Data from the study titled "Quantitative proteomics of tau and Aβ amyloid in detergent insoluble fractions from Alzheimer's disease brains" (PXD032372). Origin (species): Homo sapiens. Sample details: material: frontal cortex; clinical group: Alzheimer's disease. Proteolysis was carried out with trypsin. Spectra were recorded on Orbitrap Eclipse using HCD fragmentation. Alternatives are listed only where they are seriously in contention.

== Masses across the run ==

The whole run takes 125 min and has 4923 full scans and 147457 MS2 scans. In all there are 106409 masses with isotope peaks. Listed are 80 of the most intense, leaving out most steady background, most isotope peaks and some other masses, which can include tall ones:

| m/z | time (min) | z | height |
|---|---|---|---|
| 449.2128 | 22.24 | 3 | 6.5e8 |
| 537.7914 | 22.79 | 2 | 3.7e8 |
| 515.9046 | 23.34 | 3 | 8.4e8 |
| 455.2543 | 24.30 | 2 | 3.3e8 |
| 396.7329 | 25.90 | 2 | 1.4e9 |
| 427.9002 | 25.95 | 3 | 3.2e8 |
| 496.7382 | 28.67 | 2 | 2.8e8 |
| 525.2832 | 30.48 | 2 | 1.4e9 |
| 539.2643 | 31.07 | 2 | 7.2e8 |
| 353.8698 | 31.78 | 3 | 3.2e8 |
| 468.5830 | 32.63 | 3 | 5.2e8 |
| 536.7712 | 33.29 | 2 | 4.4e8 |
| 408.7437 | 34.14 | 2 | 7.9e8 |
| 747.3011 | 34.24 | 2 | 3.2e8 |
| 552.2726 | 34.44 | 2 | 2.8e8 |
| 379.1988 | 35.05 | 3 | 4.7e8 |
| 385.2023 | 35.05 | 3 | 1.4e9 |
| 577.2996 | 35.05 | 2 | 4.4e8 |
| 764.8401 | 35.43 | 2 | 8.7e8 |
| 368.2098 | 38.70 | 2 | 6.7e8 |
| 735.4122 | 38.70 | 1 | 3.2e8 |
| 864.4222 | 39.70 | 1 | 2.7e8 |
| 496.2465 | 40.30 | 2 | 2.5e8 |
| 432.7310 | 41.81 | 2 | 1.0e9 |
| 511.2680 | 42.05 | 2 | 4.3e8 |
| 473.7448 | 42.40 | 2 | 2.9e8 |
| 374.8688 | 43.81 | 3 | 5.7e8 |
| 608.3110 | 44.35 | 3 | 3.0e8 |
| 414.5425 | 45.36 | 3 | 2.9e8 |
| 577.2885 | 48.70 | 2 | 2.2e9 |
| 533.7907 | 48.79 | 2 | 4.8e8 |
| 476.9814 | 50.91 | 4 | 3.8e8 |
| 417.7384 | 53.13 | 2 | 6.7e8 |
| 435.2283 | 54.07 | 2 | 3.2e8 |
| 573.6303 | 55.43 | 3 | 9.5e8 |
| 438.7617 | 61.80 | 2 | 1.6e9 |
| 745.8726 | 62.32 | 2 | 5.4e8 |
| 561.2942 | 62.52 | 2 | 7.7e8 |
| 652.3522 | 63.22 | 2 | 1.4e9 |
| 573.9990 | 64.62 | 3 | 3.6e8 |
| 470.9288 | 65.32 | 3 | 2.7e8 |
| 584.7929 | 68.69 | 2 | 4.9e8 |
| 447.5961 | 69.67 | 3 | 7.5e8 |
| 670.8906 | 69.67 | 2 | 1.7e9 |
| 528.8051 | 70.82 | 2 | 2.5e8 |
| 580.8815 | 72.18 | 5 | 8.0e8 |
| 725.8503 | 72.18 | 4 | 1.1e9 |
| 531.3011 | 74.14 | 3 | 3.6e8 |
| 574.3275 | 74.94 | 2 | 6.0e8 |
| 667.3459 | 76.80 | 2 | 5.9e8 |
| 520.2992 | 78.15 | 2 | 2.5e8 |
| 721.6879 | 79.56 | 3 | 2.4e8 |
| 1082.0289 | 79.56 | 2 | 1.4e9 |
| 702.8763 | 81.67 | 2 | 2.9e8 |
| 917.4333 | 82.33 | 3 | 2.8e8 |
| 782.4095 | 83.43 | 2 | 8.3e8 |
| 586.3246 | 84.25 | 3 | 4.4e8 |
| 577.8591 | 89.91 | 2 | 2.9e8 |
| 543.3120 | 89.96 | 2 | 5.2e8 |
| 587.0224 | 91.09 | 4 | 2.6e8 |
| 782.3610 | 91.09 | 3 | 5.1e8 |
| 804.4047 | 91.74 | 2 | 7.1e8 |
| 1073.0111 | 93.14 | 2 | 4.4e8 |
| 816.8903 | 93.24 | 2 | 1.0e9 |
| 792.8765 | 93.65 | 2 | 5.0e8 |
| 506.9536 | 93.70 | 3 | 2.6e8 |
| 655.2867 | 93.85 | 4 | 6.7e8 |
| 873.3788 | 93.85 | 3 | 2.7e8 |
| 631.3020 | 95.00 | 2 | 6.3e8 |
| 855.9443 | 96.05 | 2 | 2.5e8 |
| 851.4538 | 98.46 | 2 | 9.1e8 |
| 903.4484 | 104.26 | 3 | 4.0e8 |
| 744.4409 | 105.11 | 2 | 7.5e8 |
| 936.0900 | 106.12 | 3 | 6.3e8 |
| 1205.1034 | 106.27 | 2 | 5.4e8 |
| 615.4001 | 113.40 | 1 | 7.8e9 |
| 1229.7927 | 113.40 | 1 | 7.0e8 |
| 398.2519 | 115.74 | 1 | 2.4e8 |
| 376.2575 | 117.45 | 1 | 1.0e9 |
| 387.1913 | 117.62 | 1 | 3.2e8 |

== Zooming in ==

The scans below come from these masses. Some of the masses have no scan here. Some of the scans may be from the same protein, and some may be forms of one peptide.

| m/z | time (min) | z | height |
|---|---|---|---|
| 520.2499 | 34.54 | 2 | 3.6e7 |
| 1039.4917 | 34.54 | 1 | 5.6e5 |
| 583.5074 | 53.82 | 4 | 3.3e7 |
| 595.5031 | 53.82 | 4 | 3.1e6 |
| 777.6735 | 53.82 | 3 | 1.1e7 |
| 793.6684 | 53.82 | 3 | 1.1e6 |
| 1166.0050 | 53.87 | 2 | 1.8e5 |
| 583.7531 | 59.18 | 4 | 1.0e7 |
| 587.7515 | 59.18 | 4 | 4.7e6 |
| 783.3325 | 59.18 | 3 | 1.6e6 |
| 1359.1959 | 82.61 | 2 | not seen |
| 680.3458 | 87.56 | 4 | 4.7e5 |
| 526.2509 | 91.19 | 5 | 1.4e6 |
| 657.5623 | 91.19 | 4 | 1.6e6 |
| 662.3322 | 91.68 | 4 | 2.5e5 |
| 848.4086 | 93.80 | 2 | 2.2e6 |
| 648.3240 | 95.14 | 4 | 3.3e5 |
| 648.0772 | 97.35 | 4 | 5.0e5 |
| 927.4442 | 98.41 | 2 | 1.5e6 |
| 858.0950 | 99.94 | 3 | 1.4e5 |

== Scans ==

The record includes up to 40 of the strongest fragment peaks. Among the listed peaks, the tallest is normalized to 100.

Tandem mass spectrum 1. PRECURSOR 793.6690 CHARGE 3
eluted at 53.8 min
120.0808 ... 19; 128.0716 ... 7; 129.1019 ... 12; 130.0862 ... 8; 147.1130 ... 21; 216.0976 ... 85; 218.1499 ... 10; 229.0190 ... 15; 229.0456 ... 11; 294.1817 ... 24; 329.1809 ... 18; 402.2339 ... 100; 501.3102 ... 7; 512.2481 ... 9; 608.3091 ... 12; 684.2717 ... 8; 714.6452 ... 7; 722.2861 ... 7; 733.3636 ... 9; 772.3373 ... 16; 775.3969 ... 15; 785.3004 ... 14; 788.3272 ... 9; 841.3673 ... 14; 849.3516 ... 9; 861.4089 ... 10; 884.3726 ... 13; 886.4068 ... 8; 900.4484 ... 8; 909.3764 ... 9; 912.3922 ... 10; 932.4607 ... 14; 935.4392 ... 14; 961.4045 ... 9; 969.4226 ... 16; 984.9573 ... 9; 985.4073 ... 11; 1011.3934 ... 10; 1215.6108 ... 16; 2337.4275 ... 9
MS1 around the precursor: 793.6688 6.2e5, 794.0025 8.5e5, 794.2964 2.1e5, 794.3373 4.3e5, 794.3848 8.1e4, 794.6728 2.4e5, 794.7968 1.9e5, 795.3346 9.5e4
Best hit: SQLESHSDQNM[+15.9949]HQAEEW[+31.9898]FK - 0.90
Protein: Neurofilament medium polypeptide (NEFM, P07197)
Assignments: 216.0976 is b2, 294.1817 is y2, 147.1130 is y1, 120.0808 is F immonium, 329.1809 is b3, 969.4226 is y7, 772.3373 is precursor-CH4SO^3+, 841.3673 is y6, 884.3726 is b8, 129.1019 is y1-H2O, 849.3516 is y13^2+, 909.3764 is y14-NH3^2+, 961.4045 is y15^2+, 512.2481 is y3, 130.0862 is y1-NH3

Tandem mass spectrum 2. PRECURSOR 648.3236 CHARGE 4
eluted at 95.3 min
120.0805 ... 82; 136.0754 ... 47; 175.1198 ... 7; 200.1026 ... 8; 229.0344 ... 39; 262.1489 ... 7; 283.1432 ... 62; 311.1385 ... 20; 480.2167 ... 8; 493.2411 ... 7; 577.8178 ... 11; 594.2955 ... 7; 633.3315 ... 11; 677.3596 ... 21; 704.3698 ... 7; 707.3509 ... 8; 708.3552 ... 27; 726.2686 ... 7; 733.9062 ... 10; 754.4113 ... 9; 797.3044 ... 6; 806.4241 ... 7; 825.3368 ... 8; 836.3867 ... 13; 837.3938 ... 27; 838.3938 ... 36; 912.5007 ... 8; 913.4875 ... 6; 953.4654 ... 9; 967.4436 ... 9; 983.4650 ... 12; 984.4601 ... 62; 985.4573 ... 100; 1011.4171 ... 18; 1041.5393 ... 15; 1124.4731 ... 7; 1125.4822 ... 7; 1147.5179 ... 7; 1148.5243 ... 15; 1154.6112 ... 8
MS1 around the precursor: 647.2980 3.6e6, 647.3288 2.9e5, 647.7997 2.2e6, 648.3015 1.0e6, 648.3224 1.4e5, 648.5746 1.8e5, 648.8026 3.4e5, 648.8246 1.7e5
Best hit: SNHEEEVADLLAQIQ[+0.9840]ASHITVER - 0.85; or something unlisted - 0.15
Protein: Neurofilament medium polypeptide (NEFM, P07197)
Assignments: 677.3596 is y12^2+, 1011.4171 is b9, 1041.5393 is y9, 577.8178 is y10^2+, 633.3315 is y11-NH3^2+, 733.9062 is y13^2+, 754.4113 is y6, 825.3368 is b7, 912.5007 is y8, 1154.6112 is y10, 1125.4822 is b10 iso1, 726.2686 is b6, 1124.4731 is b10, 175.1198 is y1

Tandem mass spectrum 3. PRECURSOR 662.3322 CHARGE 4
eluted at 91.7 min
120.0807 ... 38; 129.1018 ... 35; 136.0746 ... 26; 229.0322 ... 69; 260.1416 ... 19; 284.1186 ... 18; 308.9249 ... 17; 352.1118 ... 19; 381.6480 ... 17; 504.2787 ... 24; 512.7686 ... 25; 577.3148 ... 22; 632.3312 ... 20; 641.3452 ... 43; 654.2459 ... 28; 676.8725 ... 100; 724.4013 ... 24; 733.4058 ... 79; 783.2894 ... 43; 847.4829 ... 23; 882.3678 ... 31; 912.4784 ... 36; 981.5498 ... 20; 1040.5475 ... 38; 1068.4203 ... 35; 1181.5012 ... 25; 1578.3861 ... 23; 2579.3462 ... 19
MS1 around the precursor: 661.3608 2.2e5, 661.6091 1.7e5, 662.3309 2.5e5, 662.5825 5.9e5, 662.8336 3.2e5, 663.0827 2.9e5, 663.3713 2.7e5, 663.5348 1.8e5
Best hit: SNH[+57.0215]EEEVADLLAQIQASHITVER - 0.30; or [+57.0215]-SNHEEEVADLLAQIQASHITVER - 0.15; or SNHE[+57.0215]EEVADLLAQIQASHITVER - 0.15; or SNHEE[+57.0215]EVADLLAQIQASHITVER - 0.15; or something unlisted - 0.25
Protein: Neurofilament medium polypeptide (NEFM, P07197), if the peptide is right
Assignments (first sequence): 676.8725 is y12^2+, 733.4058 is y13^2+, 783.2894 is b6, 641.3452 is y11^2+, 1040.5475 is y9, 912.4784 is y8, 1068.4203 is b9, 882.3678 is b7, 654.2459 is b5, 1181.5012 is b10, 724.4013 is y13-H2O^2+, 504.2787 is y4, 577.3148 is y10^2+

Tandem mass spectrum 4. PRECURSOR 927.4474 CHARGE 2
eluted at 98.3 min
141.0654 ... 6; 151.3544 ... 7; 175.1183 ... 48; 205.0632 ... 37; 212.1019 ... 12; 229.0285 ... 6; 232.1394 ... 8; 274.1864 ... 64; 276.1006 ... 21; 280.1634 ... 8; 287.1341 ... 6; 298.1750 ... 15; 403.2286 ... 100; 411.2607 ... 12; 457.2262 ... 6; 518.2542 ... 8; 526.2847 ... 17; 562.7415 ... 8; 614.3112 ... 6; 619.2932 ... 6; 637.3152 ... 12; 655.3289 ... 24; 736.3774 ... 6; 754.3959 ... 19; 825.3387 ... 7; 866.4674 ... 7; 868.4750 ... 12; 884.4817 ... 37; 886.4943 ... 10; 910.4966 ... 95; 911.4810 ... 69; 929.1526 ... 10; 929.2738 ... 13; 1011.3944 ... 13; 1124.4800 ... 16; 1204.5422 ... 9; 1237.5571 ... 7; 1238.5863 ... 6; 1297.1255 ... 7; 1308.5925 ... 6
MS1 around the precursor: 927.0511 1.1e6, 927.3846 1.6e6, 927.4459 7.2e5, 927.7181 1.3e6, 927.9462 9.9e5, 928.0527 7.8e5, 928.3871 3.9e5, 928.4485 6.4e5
Against scan 2, the neutral mass is about 736.39 Da lighter. Recurring here: scan 2's b7, b9 and b10.
Best hit: SNHEEEVADLLAQIQAS - 0.70; or something unlisted - 0.30
Protein: Neurofilament medium polypeptide (NEFM, P07197), if the peptide is right
Assignments: 1124.4800 is b10, 1011.3944 is b9, 562.7415 is b10^2+, 1237.5571 is b11, 825.3387 is b7, 619.2932 is b11^2+, 287.1341 is y3-H2O, 1308.5925 is b12

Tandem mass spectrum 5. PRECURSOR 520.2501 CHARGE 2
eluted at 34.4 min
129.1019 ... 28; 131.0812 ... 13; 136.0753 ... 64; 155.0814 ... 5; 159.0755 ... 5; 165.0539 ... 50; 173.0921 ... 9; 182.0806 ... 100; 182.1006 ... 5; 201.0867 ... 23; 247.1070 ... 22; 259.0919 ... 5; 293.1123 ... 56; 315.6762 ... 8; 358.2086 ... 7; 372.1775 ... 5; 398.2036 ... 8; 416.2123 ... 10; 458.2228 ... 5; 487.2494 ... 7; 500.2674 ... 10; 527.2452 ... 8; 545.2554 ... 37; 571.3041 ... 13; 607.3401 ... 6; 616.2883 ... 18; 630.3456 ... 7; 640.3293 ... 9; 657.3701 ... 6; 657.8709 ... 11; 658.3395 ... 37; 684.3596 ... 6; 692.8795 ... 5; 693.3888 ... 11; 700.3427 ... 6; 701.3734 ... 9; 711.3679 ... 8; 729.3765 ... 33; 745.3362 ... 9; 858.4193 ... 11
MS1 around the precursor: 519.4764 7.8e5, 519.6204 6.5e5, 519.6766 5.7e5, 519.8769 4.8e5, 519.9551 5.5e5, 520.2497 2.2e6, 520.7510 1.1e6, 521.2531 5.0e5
Best hit: SAKEEIAEY - 0.99
Protein: Neurofilament medium polypeptide (NEFM, P07197)
Assignments: 182.0806 is y1, 136.0753 is Y immonium, 293.1123 is y2-H2O, 658.3395 is b6, 545.2554 is b5, 729.3765 is b7, 201.0867 is internal AE, 131.0812 is a2, 858.4193 is b8, 500.2674 is internal KEEI, 416.2123 is b4, 640.3293 is b6-H2O, 173.0921 is internal AE-CO, 527.2452 is b5-H2O, 711.3679 is b7-H2O, 398.2036 is b4-H2O, 630.3456 is a6, 372.1775 is internal EEI, 458.2228 is internal AKEE, 159.0755 is b2, 259.0919 is internal EE

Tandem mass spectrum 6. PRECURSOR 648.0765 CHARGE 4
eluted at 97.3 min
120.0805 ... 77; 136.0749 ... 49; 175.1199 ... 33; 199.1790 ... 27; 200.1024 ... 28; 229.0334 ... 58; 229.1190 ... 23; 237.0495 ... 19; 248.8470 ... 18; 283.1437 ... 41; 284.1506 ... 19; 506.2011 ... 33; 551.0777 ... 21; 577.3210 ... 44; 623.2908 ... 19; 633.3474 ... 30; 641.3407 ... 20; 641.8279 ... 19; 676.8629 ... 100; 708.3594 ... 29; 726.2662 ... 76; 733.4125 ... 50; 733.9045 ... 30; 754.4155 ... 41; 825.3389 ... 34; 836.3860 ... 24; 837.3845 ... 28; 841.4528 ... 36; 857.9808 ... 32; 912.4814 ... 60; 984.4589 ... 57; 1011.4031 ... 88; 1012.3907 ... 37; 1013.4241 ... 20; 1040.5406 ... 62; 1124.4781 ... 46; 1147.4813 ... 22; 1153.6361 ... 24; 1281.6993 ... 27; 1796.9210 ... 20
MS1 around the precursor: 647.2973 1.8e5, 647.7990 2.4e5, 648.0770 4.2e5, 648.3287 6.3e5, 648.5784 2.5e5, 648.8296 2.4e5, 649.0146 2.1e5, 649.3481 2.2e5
Against scan 2, this peptide measures about 0.99 Da lighter. The peaks in common include scan 2's b6, b7, b9, b10, y1, y6 and y8. Shifted by that mass, divided by the ion's charge: that scan's y9 to 1040.5406, y10 to 1153.6361, y10^2+ to 577.3210, y12^2+ to 676.8629, y13^2+ to 733.4125.
Best hit: SNHEEEVADLLAQIQASHITVER - 0.99
Protein: Neurofilament medium polypeptide (NEFM, P07197)
Assignments: 676.8629 is y12^2+, 1011.4031 is b9, 726.2662 is b6, 1040.5406 is y9, 912.4814 is y8, 733.4125 is y13^2+, 1124.4781 is b10, 577.3210 is y10^2+, 754.4155 is y6, 841.4528 is y7, 825.3389 is b7, 506.2011 is b9^2+, 175.1199 is y1, 200.1024 is internal AQ, 1281.6993 is y11, 1153.6361 is y10, 229.1190 is internal EV, 641.3407 is y11^2+

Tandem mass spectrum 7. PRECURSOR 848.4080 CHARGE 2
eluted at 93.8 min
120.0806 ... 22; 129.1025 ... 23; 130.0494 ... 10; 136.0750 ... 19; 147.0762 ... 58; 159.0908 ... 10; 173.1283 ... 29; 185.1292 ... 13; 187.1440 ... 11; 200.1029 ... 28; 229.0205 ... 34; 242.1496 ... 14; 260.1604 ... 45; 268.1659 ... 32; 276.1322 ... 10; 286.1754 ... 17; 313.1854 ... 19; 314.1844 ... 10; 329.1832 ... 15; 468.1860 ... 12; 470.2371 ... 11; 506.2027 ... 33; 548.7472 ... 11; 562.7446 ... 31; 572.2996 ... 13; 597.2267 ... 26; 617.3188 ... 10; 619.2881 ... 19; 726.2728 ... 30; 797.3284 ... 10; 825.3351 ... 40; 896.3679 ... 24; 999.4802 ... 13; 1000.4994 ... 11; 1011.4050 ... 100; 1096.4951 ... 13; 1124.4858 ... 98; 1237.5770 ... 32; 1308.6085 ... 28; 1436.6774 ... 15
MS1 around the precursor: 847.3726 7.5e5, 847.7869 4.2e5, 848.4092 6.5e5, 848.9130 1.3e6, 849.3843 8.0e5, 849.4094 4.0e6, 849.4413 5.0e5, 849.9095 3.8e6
Compared with scan 6, this peptide measures about 893.48 Da lighter. The peaks in common include that scan's b6, b7, b9, b9^2+ and b10. Shifted by that mass: that scan's y10 to 260.1604 (y2 here).
Best hit: SNHEEEVADLLAQIQ - 0.99
Protein: Neurofilament medium polypeptide (NEFM, P07197)
Assignments: 1011.4050 is b9, 1124.4858 is b10, 147.0762 is y1, 260.1604 is y2, 825.3351 is b7, 506.2027 is b9^2+, 1237.5770 is b11, 562.7446 is b10^2+, 726.2728 is b6, 1308.6085 is b12, 200.1029 is internal AQ, 597.2267 is b5, 896.3679 is b8, 619.2881 is b11^2+, 313.1854 is internal LAQ, 1436.6774 is b13, 242.1496 is y2-H2O, 185.1292 is internal LA, 1096.4951 is a10, 468.1860 is b4, 130.0494 is y1-NH3

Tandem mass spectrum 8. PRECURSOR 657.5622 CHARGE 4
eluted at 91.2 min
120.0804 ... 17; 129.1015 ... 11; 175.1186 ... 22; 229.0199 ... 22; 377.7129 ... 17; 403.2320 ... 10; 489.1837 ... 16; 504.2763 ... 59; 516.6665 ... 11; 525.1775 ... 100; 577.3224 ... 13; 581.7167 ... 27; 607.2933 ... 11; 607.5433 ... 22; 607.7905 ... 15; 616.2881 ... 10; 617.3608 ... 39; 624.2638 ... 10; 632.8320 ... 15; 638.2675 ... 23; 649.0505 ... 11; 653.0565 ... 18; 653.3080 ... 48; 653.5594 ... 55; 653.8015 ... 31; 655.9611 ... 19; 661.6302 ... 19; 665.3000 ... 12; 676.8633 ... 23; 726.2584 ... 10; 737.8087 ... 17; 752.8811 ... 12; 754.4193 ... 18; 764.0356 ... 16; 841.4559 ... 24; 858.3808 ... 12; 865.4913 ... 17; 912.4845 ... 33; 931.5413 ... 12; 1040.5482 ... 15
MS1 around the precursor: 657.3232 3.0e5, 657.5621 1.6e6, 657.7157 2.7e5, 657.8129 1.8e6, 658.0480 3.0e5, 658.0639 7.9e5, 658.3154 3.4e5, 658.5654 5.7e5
Against scan 6, the neutral mass is about 37.94 Da heavier. Recurring here: that scan's y1, y6, y7, y8, y9, y10^2+ and y12^2+. Moved by the same mass, divided by the ion's charge: scan 6's b9^2+ to 525.1775.
Best hit: SNHEEEVADLLAQIQASHITVER, carrying a calcium ion in place of two protons (+37.947 Da) at an undetermined site - 0.90
Protein: Neurofilament medium polypeptide (NEFM, P07197)
Assignments: 525.1775 is b9^2+, 504.2763 is y4, 653.5594 is precursor-NH3^4+ iso1, 653.3080 is precursor-NH3^4+, 617.3608 is y5, 912.4845 is y8, 581.7167 is b10^2+, 841.4559 is y7, 676.8633 is y12^2+, 638.2675 is b11^2+, 607.5433 is y21^4+ iso1, 175.1186 is y1, 653.0565 is precursor-H2O^4+, 754.4193 is y6, 737.8087 is b13^2+, 377.7129 is y6^2+, 632.8320 is y11-NH3^2+, 607.7905 is y21^4+ iso2, 1040.5482 is y9, 577.3224 is y10^2+, 858.3808 is b15^2+, 607.2933 is y21^4+, 516.6665 is b9-NH3^2+, 403.2320 is y3

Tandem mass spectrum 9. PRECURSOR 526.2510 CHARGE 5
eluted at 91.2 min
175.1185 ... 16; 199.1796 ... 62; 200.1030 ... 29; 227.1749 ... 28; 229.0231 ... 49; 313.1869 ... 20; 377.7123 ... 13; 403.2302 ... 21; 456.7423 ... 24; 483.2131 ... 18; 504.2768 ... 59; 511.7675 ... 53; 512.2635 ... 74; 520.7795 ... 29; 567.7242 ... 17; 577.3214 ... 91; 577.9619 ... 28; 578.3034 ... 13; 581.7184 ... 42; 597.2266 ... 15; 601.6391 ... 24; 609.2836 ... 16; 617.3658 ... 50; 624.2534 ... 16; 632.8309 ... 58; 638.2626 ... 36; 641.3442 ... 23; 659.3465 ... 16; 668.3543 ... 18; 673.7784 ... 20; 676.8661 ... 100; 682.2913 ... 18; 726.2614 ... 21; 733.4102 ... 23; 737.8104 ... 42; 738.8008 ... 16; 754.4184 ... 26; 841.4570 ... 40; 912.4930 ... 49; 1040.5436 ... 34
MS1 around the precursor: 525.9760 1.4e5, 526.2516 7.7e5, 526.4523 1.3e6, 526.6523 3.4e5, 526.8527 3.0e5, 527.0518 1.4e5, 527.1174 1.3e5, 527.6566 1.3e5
Same neutral mass as scan 8, at another charge and at about the same time. Recurring here: that scan's y5, y6, y6^2+, y7, y8, y9, y10^2+ and y12^2+.
Best hit: SNHEEEVADLLAQIQASHITVER with a calcium ion in place of two protons (+37.947 Da) (unlocalised) - 0.90
Protein: Neurofilament medium polypeptide (NEFM, P07197)
Assignments: 676.8661 is y12^2+, 577.3214 is y10^2+, 512.2635 is y9-NH3^2+, 199.1796 is internal LL-CO, 504.2768 is y4, 632.8309 is y11-NH3^2+, 511.7675 is y9-H2O^2+, 617.3658 is y5, 912.4930 is y8, 737.8104 is b13^2+, 581.7184 is b10^2+, 841.4570 is y7, 638.2626 is b11^2+, 1040.5436 is y9, 200.1030 is internal AQ, 520.7795 is y9^2+, 227.1749 is internal LL, 577.9619 is y15^3+, 754.4184 is y6, 601.6391 is y16^3+, 456.7423 is y8^2+, 733.4102 is y13^2+, 641.3442 is y11^2+, 403.2302 is y3, 726.2614 is b6, 673.7784 is b12^2+, 313.1869 is internal LAQ, 668.3543 is y12-NH3^2+, 175.1185 is y1, 597.2266 is b5, 377.7123 is y6^2+

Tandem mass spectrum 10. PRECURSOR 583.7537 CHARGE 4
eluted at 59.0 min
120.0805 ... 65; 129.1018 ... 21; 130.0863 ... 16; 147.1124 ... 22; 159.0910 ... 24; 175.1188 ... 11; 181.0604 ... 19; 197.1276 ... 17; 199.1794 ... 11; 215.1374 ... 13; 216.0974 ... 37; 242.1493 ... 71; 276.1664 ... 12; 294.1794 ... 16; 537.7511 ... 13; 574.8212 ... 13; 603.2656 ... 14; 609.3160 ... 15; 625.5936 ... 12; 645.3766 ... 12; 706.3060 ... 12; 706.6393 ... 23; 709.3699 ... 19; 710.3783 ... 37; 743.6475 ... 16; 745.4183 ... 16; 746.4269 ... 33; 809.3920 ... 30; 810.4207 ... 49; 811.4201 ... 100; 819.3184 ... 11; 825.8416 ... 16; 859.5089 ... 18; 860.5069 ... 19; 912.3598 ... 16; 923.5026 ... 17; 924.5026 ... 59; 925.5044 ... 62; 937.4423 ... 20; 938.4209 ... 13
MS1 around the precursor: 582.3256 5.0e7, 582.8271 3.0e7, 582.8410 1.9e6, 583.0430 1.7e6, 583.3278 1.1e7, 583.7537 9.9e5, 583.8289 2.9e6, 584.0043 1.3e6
Compared with scan 1, this peptide measures about 47.00 Da lighter. The peaks in common include that scan's b2, y1 and y2. Shifted by that mass, divided by the ion's charge: that scan's y13^2+ to 825.8416.
Best hit: SQLESHSDQN[+0.9840]MHQAEEWFK - 0.80; or SQLESHSDQ[+0.9840]NMHQAEEWFK - 0.15
Protein: Neurofilament medium polypeptide (NEFM, P07197)
Assignments (first sequence): 120.0805 is F immonium, 216.0974 is b2, 159.0910 is W immonium, 706.6393 is y17^3+ iso1, 147.1124 is y1, 129.1018 is y1-H2O, 937.4423 is y7, 825.8416 is y13^2+, 130.0863 is y1-NH3, 294.1794 is y2, 603.2656 is y9^2+, 537.7511 is y8^2+, 625.5936 is y15^3+, 706.3060 is y17^3+

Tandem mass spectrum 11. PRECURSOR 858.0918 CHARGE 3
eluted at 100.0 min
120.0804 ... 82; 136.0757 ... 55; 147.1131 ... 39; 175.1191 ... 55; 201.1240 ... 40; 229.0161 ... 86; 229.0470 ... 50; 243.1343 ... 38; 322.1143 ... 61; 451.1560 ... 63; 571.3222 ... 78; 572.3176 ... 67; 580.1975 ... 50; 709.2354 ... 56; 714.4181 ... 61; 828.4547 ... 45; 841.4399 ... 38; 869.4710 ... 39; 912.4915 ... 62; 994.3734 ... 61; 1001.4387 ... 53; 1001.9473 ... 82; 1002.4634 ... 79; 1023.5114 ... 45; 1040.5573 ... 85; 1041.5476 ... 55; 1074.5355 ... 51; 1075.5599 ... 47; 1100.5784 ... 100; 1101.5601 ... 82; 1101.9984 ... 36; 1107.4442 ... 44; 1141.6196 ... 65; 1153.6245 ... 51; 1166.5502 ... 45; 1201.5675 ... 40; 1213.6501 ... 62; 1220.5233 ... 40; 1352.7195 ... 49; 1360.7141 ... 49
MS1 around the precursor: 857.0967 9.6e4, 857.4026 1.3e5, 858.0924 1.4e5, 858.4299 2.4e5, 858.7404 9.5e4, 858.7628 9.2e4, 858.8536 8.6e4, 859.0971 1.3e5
Compared with scan 6, the neutral mass is about 17.02 Da lighter. The peaks in common include that scan's y1, y7, y8, y9 and y10. Moved by the same mass: that scan's b6 to 709.2354, b9 to 994.3734, b10 to 1107.4442.
Best hit: SN[-17.0265]HEEEVADLLAQIQASHITVER - 0.70; or something unlisted - 0.30
Protein: Neurofilament medium polypeptide (NEFM, P07197), if the peptide is right
Assignments: 1040.5573 is y9, 451.1560 is b4, 912.4915 is y8, 994.3734 is b9, 322.1143 is b3, 709.2354 is b6, 175.1191 is y1, 1153.6245 is y10, 580.1975 is b5, 1352.7195 is y12, 1023.5114 is y9-NH3, 1107.4442 is b10, 1220.5233 is b11, 841.4399 is y7

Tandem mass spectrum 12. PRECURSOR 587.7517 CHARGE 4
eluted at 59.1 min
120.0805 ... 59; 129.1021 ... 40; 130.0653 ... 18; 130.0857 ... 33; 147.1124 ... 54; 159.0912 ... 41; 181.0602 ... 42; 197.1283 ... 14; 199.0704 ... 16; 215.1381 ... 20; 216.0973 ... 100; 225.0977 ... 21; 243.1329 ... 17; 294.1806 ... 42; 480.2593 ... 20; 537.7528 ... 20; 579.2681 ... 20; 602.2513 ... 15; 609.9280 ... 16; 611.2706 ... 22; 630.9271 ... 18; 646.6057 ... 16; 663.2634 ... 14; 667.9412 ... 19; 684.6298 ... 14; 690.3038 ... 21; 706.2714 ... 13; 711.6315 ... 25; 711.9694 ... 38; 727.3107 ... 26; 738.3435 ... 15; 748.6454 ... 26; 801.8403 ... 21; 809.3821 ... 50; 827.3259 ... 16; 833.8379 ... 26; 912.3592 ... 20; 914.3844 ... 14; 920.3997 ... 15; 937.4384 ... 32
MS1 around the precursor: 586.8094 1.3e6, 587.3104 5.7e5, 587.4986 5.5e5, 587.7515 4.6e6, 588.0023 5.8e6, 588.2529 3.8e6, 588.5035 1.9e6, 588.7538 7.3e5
Compared with scan 1, this peptide measures about 31.01 Da lighter. The peaks in common include that scan's b2, y1 and y2. Shifted by that mass, divided by the ion's charge: scan 1's y13^2+ to 833.8379.
Best hit: SQLESHSDQN[+0.9840]M[+15.9949]HQAEEWFK - 0.85; or SQLESHSDQ[+0.9840]NM[+15.9949]HQAEEWFK - 0.10
Protein: Neurofilament medium polypeptide (NEFM, P07197)
Assignments (first sequence): 216.0973 is b2, 120.0805 is F immonium, 147.1124 is y1, 809.3821 is y6, 294.1806 is y2, 159.0912 is W immonium, 129.1021 is y1-H2O, 711.9694 is y17^3+ iso1, 130.0857 is y1-NH3, 937.4384 is y7, 833.8379 is y13^2+, 711.6315 is y17^3+, 611.2706 is y9^2+, 801.8403 is y13-CH4SO^2+, 225.0977 is internal SH, 215.1381 is internal LE-CO, 537.7528 is y8^2+, 480.2593 is y3, 579.2681 is y9-CH4SO^2+, 630.9271 is y15^3+, 243.1329 is internal LE, 199.0704 is b2-NH3, 738.3435 is y5

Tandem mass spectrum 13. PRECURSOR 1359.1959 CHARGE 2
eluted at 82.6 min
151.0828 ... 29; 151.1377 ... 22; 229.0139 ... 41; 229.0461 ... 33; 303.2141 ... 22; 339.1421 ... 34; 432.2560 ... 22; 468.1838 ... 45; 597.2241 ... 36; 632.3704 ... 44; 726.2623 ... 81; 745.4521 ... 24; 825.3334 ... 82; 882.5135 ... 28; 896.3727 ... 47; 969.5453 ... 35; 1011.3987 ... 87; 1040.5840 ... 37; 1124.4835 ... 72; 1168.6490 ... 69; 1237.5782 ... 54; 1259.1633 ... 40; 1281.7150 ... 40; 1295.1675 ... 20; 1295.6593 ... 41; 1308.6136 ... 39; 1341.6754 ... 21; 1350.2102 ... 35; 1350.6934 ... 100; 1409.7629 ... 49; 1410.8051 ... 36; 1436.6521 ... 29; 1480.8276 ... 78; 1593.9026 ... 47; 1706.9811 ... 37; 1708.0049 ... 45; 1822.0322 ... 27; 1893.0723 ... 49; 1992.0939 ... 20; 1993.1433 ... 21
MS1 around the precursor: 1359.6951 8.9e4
Against scan 6, the neutral mass is about 128.10 Da heavier. Recurring here: that scan's b6, b7, b9 and b10. Moved by the same mass: scan 6's y1 to 303.2141 (y2 here), y6 to 882.5135 (y7 here), y7 to 969.5453 (y8 here), y8 to 1040.5840 (y9 here), y9 to 1168.6490 (y10 here).
Best hit: SNHEEEVADLLAQIQASHITVERK - 0.99
Protein: Neurofilament medium polypeptide (NEFM, P07197)
Assignments: 1350.6934 is precursor-NH3^2+, 1011.3987 is b9, 825.3334 is b7, 726.2623 is b6, 1480.8276 is y13, 1124.4835 is b10, 1168.6490 is y10, 1237.5782 is b11, 1409.7629 is y12, 1893.0723 is y17, 896.3727 is b8, 1593.9026 is y14, 468.1838 is b4, 632.3704 is y5, 1281.7150 is y11, 1308.6136 is b12, 1040.5840 is y9, 1706.9811 is y15, 597.2241 is b5, 1350.2102 is precursor-H2O^2+, 969.5453 is y8, 339.1421 is b3, 1436.6521 is b13, 882.5135 is y7, 1822.0322 is y16, 745.4521 is y6, 432.2560 is y3, 303.2141 is y2, 1992.0939 is y18

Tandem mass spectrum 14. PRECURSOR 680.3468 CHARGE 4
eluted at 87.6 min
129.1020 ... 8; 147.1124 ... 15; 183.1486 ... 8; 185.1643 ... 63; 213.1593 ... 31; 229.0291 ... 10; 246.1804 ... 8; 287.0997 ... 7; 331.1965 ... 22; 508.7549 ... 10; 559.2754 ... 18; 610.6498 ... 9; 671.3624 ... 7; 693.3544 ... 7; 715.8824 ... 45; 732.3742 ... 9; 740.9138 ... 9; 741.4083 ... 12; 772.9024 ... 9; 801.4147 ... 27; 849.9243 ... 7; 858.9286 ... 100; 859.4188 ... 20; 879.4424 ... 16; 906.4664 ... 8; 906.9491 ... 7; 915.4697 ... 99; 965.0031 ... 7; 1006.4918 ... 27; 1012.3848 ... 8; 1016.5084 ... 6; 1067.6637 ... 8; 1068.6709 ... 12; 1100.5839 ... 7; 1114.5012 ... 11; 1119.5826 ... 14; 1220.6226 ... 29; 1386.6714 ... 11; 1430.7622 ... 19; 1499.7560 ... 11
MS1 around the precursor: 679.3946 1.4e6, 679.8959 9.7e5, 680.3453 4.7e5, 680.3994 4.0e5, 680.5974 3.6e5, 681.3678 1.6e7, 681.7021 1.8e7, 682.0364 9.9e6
Best hit: SN[+0.9840]HEEEVADLLAQIQASHITVERK - 0.50; or something unlisted - 0.50
Protein: Neurofilament medium polypeptide (NEFM, P07197), if the peptide is right
Assignments: 147.1124 is y1, 740.9138 is y13^2+, 129.1020 is y1-H2O, 1012.3848 is b9

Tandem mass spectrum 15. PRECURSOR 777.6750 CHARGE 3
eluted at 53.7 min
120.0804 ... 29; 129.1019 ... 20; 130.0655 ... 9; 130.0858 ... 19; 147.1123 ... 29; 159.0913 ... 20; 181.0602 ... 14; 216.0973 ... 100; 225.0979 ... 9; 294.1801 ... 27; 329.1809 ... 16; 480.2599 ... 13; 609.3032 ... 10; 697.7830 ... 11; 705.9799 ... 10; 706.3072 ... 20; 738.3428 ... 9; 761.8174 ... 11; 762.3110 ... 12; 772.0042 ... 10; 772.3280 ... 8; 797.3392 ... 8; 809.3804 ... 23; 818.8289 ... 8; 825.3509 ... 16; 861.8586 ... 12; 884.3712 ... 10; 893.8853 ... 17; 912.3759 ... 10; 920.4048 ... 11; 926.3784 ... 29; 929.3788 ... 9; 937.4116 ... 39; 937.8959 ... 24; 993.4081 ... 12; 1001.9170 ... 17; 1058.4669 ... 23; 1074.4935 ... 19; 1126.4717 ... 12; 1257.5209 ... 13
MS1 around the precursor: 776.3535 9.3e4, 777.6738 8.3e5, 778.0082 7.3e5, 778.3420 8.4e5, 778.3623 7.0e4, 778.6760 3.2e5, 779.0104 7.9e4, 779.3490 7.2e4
Relative to scan 12, this peptide measures about 16.97 Da lighter. The peaks in common include that scan's b2, y1, y2, y3, y5 and y6. Shifted by that mass, divided by the ion's charge: scan 12's y13^2+ to 825.3509, y17^3+ to 705.9799.
Best hit: SQLESHSDQNMHQAEEWFK - 0.99
Protein: Neurofilament medium polypeptide (NEFM, P07197)
Assignments: 216.0973 is b2, 147.1123 is y1, 926.3784 is b16^2+, 120.0804 is F immonium, 294.1801 is y2, 809.3804 is y6, 1058.4669 is y17^2+, 159.0913 is W immonium, 129.1019 is y1-H2O, 130.0858 is y1-NH3, 1074.4935 is y8, 893.8853 is y14^2+, 1001.9170 is y16^2+, 825.3509 is y13^2+, 329.1809 is b3, 480.2599 is y3, 1257.5209 is b11, 993.4081 is y16-NH3^2+, 861.8586 is b15^2+, 1126.4717 is b10, 697.7830 is b12^2+, 920.4048 is y7-NH3, 761.8174 is b13^2+, 884.3712 is b8, 772.0042 is precursor-NH3^3+, 705.9799 is y17^3+, 609.3032 is y4, 738.3428 is y5, 225.0979 is internal SH, 797.3392 is b14^2+

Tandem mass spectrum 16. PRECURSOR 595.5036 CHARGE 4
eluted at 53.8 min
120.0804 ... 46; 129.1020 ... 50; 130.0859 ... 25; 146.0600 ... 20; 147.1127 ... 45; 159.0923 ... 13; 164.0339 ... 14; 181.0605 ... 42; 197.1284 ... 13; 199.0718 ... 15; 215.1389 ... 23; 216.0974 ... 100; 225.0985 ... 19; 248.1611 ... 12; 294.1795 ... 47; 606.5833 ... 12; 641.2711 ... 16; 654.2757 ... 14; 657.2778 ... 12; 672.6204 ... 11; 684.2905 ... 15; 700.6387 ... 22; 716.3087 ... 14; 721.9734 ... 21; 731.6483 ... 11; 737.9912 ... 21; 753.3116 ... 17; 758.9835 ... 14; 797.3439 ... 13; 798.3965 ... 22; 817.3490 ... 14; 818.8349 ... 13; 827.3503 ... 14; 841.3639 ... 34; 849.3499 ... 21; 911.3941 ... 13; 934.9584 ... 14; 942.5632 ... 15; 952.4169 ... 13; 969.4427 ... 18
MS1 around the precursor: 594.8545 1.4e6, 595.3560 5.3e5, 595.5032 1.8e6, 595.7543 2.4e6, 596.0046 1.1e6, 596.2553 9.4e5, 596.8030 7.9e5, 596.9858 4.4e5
Best hit: SQLESHSDQNM[+15.9949]HQAEEW[+31.9898]FK - 0.35; or something unlisted - 0.65
Protein: Neurofilament medium polypeptide (NEFM, P07197), if the peptide is right
Assignments: 216.0974 is b2, 129.1020 is y1-H2O, 294.1795 is y2, 120.0804 is F immonium, 147.1127 is y1, 841.3639 is y6, 130.0859 is y1-NH3, 849.3499 is y13^2+, 721.9734 is y17^3+, 225.0985 is internal SH, 969.4427 is y7, 753.3116 is y5-NH3, 641.2711 is y15^3+, 684.2905 is y10^2+, 199.0718 is b2-NH3, 817.3490 is y13-CH4SO^2+, 952.4169 is y7-NH3, 159.0923 is W immonium

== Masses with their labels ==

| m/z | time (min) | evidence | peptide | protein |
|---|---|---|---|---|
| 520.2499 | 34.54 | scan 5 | SAKEEIAEY | NEFM |
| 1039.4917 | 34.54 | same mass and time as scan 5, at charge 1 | SAKEEIAEY | NEFM |
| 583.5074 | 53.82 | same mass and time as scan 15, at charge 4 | SQLESHSDQNMHQAEEWFK | NEFM |
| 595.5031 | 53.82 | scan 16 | SQLESHSDQNM[+15.9949]HQAEEW[+31.9898]FK (only a guess) | NEFM, if the peptide is right |
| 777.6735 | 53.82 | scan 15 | SQLESHSDQNMHQAEEWFK | NEFM |
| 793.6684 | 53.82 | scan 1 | SQLESHSDQNM[+15.9949]HQAEEW[+31.9898]FK | NEFM |
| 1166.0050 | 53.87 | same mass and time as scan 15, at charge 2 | SQLESHSDQNMHQAEEWFK | NEFM |
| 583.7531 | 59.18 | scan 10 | SQLESHSDQN[+0.9840]MHQAEEWFK (site uncertain) | NEFM |
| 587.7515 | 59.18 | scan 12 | SQLESHSDQN[+0.9840]M[+15.9949]HQAEEWFK (site uncertain) | NEFM |
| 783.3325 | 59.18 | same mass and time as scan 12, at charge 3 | SQLESHSDQN[+0.9840]M[+15.9949]HQAEEWFK (site uncertain) | NEFM |
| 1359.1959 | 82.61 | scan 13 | SNHEEEVADLLAQIQASHITVERK | NEFM |
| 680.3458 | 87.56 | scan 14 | SN[+0.9840]HEEEVADLLAQIQASHITVERK (uncertain) | NEFM, if the peptide is right |
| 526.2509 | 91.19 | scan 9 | SNHEEEVADLLAQIQASHITVER with a calcium ion in place of two protons (+37.947 Da) (unlocalised) | NEFM |
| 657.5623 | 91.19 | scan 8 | SNHEEEVADLLAQIQASHITVER, carrying a calcium ion in place of two protons (+37.947 Da) at an undetermined site | NEFM |
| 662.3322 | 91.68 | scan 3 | SNH[+57.0215]EEEVADLLAQIQASHITVER (only a guess) | NEFM, if the peptide is right |
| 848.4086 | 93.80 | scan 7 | SNHEEEVADLLAQIQ | NEFM |
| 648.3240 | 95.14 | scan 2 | SNHEEEVADLLAQIQ[+0.9840]ASHITVER | NEFM |
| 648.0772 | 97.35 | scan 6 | SNHEEEVADLLAQIQASHITVER | NEFM |
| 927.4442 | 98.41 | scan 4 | SNHEEEVADLLAQIQAS (uncertain) | NEFM, if the peptide is right |
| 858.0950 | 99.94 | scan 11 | SN[-17.0265]HEEEVADLLAQIQASHITVER (uncertain) | NEFM, if the peptide is right |

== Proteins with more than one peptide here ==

- Scans 1, 2, 5, 6, 7, 8, 9, 10, 12, 13 and 15: 5 peptides of Neurofilament medium polypeptide (NEFM, P07197). These scans cover residues 236-259, 275-293 and 312-320 of its 916 residues. Scans 3, 4, 11, 14 and 16 may belong here too.